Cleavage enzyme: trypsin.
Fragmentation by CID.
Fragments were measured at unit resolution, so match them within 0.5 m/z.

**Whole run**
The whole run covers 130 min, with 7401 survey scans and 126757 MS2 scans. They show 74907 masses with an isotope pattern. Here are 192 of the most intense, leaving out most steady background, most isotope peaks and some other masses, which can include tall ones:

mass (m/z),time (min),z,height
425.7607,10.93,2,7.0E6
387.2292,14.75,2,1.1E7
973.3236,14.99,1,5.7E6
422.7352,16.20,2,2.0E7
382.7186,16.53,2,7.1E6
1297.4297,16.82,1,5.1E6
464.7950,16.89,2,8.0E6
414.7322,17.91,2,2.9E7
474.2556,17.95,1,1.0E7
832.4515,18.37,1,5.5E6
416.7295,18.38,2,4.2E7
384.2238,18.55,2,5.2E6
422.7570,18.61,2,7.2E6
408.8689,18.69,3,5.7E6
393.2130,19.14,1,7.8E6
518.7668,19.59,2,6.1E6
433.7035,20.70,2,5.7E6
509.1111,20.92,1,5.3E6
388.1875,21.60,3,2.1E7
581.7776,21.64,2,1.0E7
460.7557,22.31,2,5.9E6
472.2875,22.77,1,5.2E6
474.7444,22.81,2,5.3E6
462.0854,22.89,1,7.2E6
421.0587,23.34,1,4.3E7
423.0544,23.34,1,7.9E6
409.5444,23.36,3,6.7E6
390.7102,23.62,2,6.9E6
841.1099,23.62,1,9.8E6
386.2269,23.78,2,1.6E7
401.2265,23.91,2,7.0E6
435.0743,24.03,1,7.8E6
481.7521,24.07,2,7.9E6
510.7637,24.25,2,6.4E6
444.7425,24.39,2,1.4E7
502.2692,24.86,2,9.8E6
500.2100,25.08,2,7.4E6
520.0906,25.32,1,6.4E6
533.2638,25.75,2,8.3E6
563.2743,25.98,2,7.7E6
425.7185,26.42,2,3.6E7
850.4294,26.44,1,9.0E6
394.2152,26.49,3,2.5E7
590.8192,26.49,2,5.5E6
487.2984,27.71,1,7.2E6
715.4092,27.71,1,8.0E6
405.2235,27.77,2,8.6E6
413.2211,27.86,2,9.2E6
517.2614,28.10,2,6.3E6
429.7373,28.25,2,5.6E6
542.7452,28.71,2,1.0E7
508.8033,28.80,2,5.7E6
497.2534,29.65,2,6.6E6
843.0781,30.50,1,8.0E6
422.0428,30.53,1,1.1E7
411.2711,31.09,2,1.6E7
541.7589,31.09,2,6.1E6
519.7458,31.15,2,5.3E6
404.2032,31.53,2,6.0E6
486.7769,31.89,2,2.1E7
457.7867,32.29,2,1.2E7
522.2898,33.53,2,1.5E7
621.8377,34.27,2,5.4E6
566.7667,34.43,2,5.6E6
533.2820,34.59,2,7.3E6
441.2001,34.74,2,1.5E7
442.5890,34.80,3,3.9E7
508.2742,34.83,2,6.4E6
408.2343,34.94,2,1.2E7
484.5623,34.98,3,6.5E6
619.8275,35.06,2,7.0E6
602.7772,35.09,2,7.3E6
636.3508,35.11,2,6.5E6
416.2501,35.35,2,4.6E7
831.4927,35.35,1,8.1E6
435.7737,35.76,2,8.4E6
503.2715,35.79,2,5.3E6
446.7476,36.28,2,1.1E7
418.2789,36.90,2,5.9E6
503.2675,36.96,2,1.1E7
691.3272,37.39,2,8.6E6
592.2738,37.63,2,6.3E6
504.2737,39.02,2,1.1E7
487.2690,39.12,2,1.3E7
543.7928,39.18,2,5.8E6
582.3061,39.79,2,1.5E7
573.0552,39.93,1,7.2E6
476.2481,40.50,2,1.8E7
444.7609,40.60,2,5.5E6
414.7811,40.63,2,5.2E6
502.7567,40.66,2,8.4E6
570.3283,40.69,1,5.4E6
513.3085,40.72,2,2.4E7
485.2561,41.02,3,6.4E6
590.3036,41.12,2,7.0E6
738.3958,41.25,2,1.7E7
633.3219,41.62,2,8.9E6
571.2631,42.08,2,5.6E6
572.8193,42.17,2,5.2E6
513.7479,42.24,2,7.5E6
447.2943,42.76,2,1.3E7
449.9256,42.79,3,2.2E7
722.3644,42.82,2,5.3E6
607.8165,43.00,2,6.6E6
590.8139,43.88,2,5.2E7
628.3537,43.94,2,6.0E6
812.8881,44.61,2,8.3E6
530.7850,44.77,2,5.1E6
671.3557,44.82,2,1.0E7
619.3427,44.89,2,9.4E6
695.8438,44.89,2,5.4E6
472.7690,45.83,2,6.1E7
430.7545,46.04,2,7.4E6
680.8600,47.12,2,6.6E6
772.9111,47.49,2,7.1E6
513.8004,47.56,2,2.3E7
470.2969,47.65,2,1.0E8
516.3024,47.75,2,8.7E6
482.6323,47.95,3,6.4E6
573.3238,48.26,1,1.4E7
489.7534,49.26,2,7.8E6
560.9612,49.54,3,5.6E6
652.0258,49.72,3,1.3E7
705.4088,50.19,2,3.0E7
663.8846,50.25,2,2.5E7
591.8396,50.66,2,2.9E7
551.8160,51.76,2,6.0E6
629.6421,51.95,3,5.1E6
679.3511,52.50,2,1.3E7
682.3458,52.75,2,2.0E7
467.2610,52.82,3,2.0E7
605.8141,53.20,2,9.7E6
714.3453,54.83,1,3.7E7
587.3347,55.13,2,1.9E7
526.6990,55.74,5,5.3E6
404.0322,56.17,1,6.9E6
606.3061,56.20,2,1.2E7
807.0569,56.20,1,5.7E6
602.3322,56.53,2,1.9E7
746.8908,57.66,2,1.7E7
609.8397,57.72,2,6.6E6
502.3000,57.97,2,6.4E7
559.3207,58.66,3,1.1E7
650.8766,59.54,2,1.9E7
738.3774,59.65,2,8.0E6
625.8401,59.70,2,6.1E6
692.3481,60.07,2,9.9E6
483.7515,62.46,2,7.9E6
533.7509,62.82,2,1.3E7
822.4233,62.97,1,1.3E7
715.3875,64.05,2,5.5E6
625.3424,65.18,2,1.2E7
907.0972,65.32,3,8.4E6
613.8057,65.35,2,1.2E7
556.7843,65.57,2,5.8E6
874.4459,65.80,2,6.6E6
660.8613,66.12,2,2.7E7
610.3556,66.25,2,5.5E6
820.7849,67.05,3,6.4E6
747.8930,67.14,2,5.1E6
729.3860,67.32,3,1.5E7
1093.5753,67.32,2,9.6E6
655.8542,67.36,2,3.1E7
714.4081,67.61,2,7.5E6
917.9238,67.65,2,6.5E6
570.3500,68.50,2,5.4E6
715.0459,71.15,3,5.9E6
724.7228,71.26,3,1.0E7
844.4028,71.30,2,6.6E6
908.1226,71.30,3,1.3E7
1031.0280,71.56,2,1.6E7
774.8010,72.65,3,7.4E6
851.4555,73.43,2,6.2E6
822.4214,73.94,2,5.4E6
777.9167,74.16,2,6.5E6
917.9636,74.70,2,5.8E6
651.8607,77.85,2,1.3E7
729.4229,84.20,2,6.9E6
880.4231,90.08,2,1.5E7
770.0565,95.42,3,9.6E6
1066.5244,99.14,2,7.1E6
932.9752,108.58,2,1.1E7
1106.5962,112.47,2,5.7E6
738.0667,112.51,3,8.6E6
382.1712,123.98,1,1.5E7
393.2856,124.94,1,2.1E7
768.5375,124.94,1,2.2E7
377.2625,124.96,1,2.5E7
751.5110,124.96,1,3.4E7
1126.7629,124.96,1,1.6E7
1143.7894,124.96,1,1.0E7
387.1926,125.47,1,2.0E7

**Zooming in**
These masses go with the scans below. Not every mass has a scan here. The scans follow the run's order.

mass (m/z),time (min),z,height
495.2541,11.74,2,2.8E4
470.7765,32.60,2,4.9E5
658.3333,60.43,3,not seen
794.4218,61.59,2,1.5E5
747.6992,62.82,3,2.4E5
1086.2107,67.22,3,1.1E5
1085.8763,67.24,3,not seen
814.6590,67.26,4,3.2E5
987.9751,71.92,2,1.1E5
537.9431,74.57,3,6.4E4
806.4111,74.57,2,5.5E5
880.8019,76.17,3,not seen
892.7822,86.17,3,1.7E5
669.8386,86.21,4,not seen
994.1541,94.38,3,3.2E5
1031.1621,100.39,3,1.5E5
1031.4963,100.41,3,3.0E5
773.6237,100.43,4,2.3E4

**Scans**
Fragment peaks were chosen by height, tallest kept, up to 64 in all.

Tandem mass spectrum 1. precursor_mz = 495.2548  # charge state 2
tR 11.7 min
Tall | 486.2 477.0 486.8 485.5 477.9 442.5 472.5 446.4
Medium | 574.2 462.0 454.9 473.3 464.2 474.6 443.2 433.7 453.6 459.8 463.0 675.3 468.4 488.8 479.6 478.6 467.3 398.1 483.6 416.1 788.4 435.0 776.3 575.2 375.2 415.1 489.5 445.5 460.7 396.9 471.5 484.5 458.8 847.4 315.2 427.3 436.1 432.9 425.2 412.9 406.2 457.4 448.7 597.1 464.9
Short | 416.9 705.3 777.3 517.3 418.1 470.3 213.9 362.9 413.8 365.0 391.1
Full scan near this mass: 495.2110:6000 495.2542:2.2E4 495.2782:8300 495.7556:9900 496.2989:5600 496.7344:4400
Rank 1: AAATTGAAAER
Reliability: firm
Peak identities: 375.2 = y(3), 446.4 = y(4), 517.3 = y(5), 574.2 = y(6), 675.3 = y(7), 776.3 = y(8), 847.4 = y(9), 459.8 = y(10)++, 315.2 = b(4), 416.1 = b(5), 473.3 = b(6), 398.1 = b(5)-H2O, 486.2 = parent-H2O++, 575.2 = y(6) 13C, 777.3 = y(8) 13C

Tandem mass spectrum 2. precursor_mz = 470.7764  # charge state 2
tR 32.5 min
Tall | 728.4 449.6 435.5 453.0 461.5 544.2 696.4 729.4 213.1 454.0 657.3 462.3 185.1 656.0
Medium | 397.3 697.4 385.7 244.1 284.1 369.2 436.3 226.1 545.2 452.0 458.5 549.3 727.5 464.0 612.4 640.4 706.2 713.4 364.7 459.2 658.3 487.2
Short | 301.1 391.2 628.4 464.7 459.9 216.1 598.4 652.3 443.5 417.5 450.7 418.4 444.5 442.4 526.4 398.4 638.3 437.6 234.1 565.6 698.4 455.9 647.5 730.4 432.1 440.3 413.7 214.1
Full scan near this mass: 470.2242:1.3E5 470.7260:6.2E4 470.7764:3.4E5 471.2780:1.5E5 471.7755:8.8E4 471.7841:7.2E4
Rank 1: LVAIGDAPGK
Reliability: good
Peak identities: 301.1 = y(3), 487.2 = y(5), 244.1 = y(5)++, 544.2 = y(6), 657.3 = y(7), 728.4 = y(8), 213.1 = b(2), 284.1 = b(3), 397.3 = b(4), 640.4 = b(7), 185.1 = a(2), 369.2 = a(4), 461.5 = parent-H2O++, 398.4 = b(4) 13C, 545.2 = y(6) 13C, 658.3 = y(7) 13C, 729.4 = y(8) 13C

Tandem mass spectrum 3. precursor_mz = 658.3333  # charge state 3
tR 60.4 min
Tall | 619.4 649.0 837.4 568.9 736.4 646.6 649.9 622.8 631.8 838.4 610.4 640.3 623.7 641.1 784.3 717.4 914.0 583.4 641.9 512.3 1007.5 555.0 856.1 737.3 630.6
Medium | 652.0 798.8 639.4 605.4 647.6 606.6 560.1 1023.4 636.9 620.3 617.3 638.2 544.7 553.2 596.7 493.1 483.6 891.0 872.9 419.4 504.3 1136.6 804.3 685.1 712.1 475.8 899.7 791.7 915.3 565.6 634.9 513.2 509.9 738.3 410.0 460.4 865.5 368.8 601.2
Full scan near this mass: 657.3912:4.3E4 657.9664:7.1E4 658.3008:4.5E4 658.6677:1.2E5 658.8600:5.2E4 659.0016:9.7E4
Rank 1: VHADDLSVEGITPSEYLK
Reliability: good
Peak identities: 639.4 = y(5), 736.4 = y(6), 368.8 = y(6)++, 1007.5 = y(9), 504.3 = y(9)++, 483.6 = b(9)++, 1023.4 = b(10), 512.3 = b(10)++, 619.4 = b(12)++, 914.0 = b(17)++, 419.4 = b(8)++ or y(7)++, 568.9 = y(10)++ or b(11)++, 837.4 = y(7) or b(8), 1136.6 = y(10) or b(11), 737.3 = y(6) 13C

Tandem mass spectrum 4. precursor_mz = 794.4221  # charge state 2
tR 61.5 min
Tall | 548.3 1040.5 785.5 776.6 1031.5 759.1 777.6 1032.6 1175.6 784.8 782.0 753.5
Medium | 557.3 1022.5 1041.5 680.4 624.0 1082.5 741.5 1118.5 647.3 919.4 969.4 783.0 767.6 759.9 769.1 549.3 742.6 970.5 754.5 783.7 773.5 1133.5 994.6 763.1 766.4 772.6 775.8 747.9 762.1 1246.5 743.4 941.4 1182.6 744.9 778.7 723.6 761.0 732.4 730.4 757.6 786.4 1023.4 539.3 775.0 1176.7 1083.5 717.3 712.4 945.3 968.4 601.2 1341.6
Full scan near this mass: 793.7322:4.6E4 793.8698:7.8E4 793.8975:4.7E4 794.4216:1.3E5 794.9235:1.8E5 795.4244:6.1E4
Rank 1: DIIAGSPDTAVPLYR
Reliability: firm
Peak identities: 548.3 = y(4), 647.3 = y(5), 1031.5 = y(9), 1118.5 = y(10), 1175.6 = y(11), 1246.5 = y(12), 624.0 = y(12)++, 680.4 = y(13)++, 557.3 = b(6), 941.4 = b(10), 1040.5 = b(11), 1341.6 = y(13)-H2O, 539.3 = b(6)-H2O, 1022.5 = b(11)-H2O, 785.5 = parent-H2O++, 549.3 = y(4) 13C, 1023.4 = b(11)-H2O 13C, 1032.6 = y(9) 13C, 1041.5 = b(11) 13C, 1176.7 = y(11) 13C

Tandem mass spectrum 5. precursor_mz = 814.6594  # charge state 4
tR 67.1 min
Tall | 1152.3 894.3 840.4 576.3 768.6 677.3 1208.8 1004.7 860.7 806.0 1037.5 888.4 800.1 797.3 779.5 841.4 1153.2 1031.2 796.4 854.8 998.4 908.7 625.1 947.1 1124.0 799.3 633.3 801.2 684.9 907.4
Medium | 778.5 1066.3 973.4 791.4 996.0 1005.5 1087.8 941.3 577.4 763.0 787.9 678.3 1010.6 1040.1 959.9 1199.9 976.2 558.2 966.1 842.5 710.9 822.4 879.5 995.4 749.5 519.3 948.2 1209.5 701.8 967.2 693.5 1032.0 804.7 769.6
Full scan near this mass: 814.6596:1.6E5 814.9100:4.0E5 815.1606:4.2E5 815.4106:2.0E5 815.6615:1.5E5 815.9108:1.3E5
Rank 1: KPLSQIFSEFAGGTRPVEGEDGLYTGTGDVK
Reliability: firm
Peak identities: 519.3 = y(5), 576.3 = y(6), 677.3 = y(7), 840.4 = y(8), 1010.6 = y(10), 976.2 = y(19)++, 1004.7 = y(20)++, 1040.1 = y(21)++, 625.1 = b(11)++, 908.7 = b(17)++, 1066.3 = b(20)++, 1152.3 = b(22)++, 768.6 = b(22)+++, 1208.8 = b(23)++, 860.7 = b(24)+++, 894.3 = b(25)+++, 558.2 = y(6)-H2O, 973.4 = b(18)++ or y(28)+++, 577.4 = y(6) 13C, 678.3 = y(7) 13C, 841.4 = y(8) 13C

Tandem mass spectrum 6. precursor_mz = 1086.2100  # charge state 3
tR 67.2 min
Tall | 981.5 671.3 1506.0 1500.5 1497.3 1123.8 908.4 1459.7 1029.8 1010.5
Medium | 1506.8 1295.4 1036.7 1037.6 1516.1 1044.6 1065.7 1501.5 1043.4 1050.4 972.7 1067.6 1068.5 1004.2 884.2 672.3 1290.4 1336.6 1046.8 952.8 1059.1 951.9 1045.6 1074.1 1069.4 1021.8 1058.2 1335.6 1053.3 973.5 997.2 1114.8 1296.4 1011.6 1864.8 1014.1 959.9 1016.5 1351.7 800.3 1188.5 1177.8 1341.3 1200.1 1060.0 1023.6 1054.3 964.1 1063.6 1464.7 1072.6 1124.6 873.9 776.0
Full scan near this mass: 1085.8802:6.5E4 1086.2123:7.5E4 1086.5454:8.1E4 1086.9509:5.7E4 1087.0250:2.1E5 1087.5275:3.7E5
Rank 1: KPLSQIFSEFAGGTRPVEGEDGLYTGTGDVK with an M+1 precursor
Reliability: good
Peak identities: 1010.5 = y(10), 1295.4 = y(25)++, 1351.7 = y(26)++, 1459.7 = y(28)++, 1516.1 = y(29)++, 1043.4 = y(30)+++, 1177.8 = b(10), 908.4 = b(17)++, 1123.8 = b(21)++, 1290.4 = b(24)++, 1506.0 = b(29)++, 964.1 = b(18)-H2O++, 1011.6 = y(10) 13C

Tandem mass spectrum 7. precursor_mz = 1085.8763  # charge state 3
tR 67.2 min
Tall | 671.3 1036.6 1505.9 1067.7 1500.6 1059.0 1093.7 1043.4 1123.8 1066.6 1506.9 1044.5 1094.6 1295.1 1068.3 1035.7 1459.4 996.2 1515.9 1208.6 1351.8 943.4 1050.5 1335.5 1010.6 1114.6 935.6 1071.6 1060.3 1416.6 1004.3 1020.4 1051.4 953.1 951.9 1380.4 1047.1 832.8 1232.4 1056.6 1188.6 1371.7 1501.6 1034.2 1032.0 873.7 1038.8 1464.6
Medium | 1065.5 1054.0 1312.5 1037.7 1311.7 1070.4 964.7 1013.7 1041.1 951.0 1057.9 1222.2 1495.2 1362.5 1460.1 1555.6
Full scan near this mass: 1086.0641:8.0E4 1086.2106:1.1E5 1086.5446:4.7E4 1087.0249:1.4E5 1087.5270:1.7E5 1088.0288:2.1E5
Rank 1: KPLSQIFSEFAGGTRPVEGEDGLYTGTGDVK
Reliability: good
Peak identities: 1010.6 = y(10), 1311.7 = y(13), 1295.1 = y(25)++, 1351.8 = y(26)++, 1459.4 = y(28)++, 1515.9 = y(29)++, 1043.4 = y(30)+++, 1123.8 = b(21)++, 1208.6 = b(23)++, 1505.9 = b(29)++, 1004.3 = y(20)++ or b(29)+++, 1312.5 = y(13) 13C

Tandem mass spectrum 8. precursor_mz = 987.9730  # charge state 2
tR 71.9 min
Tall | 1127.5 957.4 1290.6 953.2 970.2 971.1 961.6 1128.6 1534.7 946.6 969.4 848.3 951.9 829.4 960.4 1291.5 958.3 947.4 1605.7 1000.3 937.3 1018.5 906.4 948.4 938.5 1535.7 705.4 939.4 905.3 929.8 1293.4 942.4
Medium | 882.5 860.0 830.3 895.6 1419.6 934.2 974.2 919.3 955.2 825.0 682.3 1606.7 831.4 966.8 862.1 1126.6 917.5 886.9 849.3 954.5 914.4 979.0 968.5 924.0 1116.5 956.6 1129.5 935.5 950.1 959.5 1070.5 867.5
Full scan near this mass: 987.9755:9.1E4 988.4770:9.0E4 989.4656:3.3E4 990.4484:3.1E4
Rank 1: GQALADEYGIQFFETSAK
Reliability: firm
Peak identities: 682.3 = y(6), 829.4 = y(7), 957.4 = y(8), 1070.5 = y(9), 1127.5 = y(10), 1290.6 = y(11), 1419.6 = y(12), 1534.7 = y(13), 1605.7 = y(14), 860.0 = y(15)++, 895.6 = y(16)++, 848.3 = b(8), 905.3 = b(9), 1018.5 = b(10), 979.0 = parent-H2O++, 849.3 = b(8) 13C, 958.3 = y(8) 13C, 1128.6 = y(10) 13C, 1291.5 = y(11) 13C, 1535.7 = y(13) 13C, 1606.7 = y(14) 13C

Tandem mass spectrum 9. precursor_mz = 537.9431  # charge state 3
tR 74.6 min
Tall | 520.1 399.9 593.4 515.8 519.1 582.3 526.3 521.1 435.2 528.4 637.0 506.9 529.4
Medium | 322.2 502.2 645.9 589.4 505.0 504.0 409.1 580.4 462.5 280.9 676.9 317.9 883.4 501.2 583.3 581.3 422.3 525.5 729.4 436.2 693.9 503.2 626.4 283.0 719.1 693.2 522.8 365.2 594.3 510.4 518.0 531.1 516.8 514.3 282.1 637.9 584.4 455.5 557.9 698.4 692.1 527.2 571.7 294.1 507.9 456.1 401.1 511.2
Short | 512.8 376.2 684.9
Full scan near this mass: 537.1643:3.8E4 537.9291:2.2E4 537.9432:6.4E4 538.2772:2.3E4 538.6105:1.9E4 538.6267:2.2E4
Rank 1: EPISPSSANFFLFR
Reliability: firm
Peak identities: 322.2 = y(2), 435.2 = y(3), 582.3 = y(4), 729.4 = y(5), 422.3 = y(6)++, 501.2 = y(8)++, 593.4 = y(10)++, 698.4 = b(7), 883.4 = b(9), 515.8 = b(10)++, 589.4 = b(11)++, 645.9 = b(12)++, 409.1 = b(4)-H2O, 506.9 = b(10)-H2O++, 580.4 = b(11)-H2O++, 637.0 = y(11)++ or b(12)-H2O++, 436.2 = y(3) 13C, 583.3 = y(4) 13C

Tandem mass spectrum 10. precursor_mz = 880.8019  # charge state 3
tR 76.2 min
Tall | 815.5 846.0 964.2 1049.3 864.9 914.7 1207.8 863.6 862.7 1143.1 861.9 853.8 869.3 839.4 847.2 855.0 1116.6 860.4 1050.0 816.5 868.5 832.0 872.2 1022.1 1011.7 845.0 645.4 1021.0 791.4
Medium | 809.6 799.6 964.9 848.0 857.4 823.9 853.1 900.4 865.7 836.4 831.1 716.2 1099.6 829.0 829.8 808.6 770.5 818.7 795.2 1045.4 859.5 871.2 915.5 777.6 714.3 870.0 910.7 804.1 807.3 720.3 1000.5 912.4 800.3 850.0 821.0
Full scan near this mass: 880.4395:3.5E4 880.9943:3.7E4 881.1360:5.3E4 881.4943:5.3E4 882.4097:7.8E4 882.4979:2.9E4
Rank 1: LLESTGIVVVPGSGFGQVPGTWHFR
Reliability: good
Peak identities: 645.4 = y(4), 900.4 = y(7), 815.5 = y(15)++, 864.9 = y(16)++, 914.7 = y(17)++, 964.2 = y(18)++, 1049.3 = y(20)++, 1099.6 = y(21)++, 1143.1 = y(22)++, 1207.8 = y(23)++, 714.3 = b(7), 912.4 = b(9), 871.2 = b(18)++, 1011.7 = b(10) or y(19)-H2O++

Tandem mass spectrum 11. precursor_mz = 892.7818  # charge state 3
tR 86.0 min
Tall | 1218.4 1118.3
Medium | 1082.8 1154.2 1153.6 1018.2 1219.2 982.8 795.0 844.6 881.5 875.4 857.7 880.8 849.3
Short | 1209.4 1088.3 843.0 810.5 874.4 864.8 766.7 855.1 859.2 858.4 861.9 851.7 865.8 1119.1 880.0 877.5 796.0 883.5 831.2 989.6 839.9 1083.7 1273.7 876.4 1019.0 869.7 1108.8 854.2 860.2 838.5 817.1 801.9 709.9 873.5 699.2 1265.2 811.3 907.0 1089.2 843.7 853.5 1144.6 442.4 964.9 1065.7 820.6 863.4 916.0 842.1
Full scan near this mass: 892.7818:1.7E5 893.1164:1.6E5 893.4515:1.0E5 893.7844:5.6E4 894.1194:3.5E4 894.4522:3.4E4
Rank 1: LQEAAEAYLVGLFEDTNLC[+57.0215]AIHAK
Reliability: firm
Peak identities: 699.2 = y(6), 709.9 = y(12)++, 795.0 = y(14)++, 844.6 = y(15)++, 982.8 = y(17)++, 1018.2 = y(18)++, 1082.8 = y(19)++, 1118.3 = y(20)++, 1153.6 = y(21)++, 1218.4 = y(22)++

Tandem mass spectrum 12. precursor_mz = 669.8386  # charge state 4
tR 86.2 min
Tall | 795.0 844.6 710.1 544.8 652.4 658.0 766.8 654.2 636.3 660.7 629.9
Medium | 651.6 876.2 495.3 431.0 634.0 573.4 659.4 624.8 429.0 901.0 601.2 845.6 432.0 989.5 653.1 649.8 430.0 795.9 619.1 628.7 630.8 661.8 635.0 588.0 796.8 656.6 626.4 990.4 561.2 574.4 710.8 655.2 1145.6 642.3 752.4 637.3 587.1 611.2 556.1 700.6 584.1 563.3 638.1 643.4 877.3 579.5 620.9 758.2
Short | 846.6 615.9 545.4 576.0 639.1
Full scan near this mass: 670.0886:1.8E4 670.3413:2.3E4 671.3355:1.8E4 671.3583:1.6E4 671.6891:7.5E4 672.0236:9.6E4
The same neutral mass as scan 11, at another charge and at about the same time. Shared peaks include scan 11's y(12)++, y(14)++ and y(15)++.
Rank 1: LQEAAEAYLVGLFEDTNLC[+57.0215]AIHAK
Reliability: good
Peak identities: 636.3 = y(11)++, 710.1 = y(12)++, 766.8 = y(13)++, 795.0 = y(14)++, 844.6 = y(15)++, 901.0 = y(16)++, 601.2 = y(16)+++, 642.3 = b(6), 544.8 = b(10)++, 1145.6 = b(11), 629.9 = b(12)++, 495.3 = b(5)-H2O or b(9)++, 876.2 = b(16)++ or b(8), 989.5 = b(9) or b(18)++

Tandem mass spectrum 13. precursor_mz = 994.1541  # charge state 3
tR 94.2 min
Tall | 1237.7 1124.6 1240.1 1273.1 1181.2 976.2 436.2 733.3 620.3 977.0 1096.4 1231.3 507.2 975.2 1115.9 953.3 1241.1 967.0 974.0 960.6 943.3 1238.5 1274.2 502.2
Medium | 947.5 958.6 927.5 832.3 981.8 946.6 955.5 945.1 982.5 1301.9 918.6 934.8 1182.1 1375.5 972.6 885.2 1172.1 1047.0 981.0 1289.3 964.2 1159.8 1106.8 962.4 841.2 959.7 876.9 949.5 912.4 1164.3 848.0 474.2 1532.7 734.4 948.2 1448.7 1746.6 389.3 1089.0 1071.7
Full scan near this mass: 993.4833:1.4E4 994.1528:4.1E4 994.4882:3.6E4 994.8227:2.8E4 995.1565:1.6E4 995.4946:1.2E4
Rank 1: IAAFVPNDGC[+57.0215]LNFIEENDEVLIAGFGR
Reliability: good
Peak identities: 436.2 = y(4), 507.2 = y(5), 620.3 = y(6), 733.3 = y(7), 832.3 = y(8), 1448.7 = y(13), 912.4 = y(16)++, 1240.1 = y(22)++, 502.2 = b(5), 1532.7 = b(14), 1124.6 = b(20)++, 1181.2 = b(21)++, 1237.7 = b(22)++, 1273.1 = b(23)++, 1172.1 = b(21)-H2O++, 474.2 = a(5), 734.4 = y(7) 13C

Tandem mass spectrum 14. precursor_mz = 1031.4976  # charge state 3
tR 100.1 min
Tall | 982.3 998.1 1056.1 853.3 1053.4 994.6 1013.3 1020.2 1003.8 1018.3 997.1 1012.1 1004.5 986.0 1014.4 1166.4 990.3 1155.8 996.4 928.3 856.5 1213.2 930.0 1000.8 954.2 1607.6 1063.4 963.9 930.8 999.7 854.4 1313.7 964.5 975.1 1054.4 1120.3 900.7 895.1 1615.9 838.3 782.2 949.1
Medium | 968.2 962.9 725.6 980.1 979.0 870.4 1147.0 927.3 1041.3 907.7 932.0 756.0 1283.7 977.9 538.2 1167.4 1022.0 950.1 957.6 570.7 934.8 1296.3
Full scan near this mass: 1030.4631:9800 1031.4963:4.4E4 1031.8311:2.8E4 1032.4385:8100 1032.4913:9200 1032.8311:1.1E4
Rank 1: KIEDAIDAAIQWLDTNQLAEADEFEDK with an M+1 precursor
Reliability: fair
Runners-up: KIEDAIDAAIQWLDTN[+0.9840]QLAEADEFEDK (speculative)
Either deamidation, or the instrument picked a heavier isotope.
Peak identities for the leading candidate: 538.2 = y(4), 782.2 = y(6), 853.3 = y(7), 982.3 = y(8), 1053.4 = y(9), 1166.4 = y(10), 856.5 = b(8), 927.3 = b(9), 963.9 = b(17)++, 1020.2 = b(18)++, 1120.3 = b(20)++, 1155.8 = b(21)++, 1213.2 = b(22)++, 1607.6 = y(14)-NH3, 838.3 = b(8)-H2O, 725.6 = b(13)-H2O++, 854.4 = y(7) 13C, 1054.4 = y(9) 13C, 1167.4 = y(10) 13C

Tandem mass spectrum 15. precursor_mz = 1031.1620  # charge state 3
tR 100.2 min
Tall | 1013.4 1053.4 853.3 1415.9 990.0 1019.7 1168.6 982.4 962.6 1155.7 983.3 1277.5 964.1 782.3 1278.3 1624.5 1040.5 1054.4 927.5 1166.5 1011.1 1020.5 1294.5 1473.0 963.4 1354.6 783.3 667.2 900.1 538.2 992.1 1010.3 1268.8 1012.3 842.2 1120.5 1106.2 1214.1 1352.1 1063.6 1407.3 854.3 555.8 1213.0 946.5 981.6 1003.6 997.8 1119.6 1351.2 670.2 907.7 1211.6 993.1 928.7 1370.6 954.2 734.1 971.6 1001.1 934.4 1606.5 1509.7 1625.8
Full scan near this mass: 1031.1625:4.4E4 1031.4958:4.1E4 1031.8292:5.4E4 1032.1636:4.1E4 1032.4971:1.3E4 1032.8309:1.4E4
Rank 1: KIEDAIDAAIQWLDTNQLAEADEFEDK
Reliability: firm
Peak identities: 538.2 = y(4), 667.2 = y(5), 782.3 = y(6), 853.3 = y(7), 982.4 = y(8), 1053.4 = y(9), 1166.5 = y(10), 1294.5 = y(11), 1509.7 = y(13), 1624.5 = y(14), 962.6 = y(16)++, 1211.6 = y(21)++, 670.2 = b(6), 927.5 = b(9), 1040.5 = b(10), 1168.6 = b(11), 1354.6 = b(12), 842.2 = b(15)++, 1120.5 = b(20)++, 1155.7 = b(21)++, 1213.0 = b(22)++, 1277.5 = b(23)++, 1351.2 = b(24)++, 1415.9 = b(25)++, 1473.0 = b(26)++, 1352.1 = y(24)-H2O++, 783.3 = y(6) 13C, 854.3 = y(7) 13C, 1054.4 = y(9) 13C

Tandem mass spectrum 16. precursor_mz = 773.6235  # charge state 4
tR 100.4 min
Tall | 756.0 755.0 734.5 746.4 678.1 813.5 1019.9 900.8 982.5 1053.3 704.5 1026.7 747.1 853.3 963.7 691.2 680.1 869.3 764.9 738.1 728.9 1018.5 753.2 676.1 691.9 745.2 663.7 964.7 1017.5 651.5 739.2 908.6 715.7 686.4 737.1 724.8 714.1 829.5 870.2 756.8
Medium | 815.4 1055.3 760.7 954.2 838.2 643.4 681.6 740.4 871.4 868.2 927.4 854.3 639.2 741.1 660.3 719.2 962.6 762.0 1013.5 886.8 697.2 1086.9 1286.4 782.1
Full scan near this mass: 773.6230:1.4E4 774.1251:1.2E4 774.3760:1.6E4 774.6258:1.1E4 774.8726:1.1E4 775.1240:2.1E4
Same neutral mass as scan 15, at another charge and at about the same time. Recurring here: that scan's b(9), y(6), y(7), y(8), y(9) and y(16)++.
Rank 1: KIEDAIDAAIQWLDTNQLAEADEFEDK
Reliability: good
Peak identities: 782.1 = y(6), 853.3 = y(7), 982.5 = y(8), 1053.3 = y(9), 869.3 = y(15)++, 962.6 = y(16)++, 1026.7 = y(17)++, 927.4 = b(9), 678.1 = b(12)++, 734.5 = b(13)++, 963.7 = b(17)++, 1019.9 = b(18)++, 854.3 = y(7) 13C

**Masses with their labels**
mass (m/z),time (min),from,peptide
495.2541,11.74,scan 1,AAATTGAAAER
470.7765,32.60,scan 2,LVAIGDAPGK
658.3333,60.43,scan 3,VHADDLSVEGITPSEYLK
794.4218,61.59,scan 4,DIIAGSPDTAVPLYR
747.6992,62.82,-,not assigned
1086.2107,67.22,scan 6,KPLSQIFSEFAGGTRPVEGEDGLYTGTGDVK with an M+1 precursor
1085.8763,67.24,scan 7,KPLSQIFSEFAGGTRPVEGEDGLYTGTGDVK
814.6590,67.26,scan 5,KPLSQIFSEFAGGTRPVEGEDGLYTGTGDVK
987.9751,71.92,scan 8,GQALADEYGIQFFETSAK
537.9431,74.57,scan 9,EPISPSSANFFLFR
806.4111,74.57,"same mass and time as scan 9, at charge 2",EPISPSSANFFLFR
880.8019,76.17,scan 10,LLESTGIVVVPGSGFGQVPGTWHFR
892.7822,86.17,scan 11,LQEAAEAYLVGLFEDTNLC[+57.0215]AIHAK
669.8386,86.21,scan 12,LQEAAEAYLVGLFEDTNLC[+57.0215]AIHAK
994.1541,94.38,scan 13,IAAFVPNDGC[+57.0215]LNFIEENDEVLIAGFGR
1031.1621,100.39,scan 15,KIEDAIDAAIQWLDTNQLAEADEFEDK
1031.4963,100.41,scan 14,KIEDAIDAAIQWLDTNQLAEADEFEDK with an M+1 precursor (uncertain)
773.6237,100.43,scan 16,KIEDAIDAAIQWLDTNQLAEADEFEDK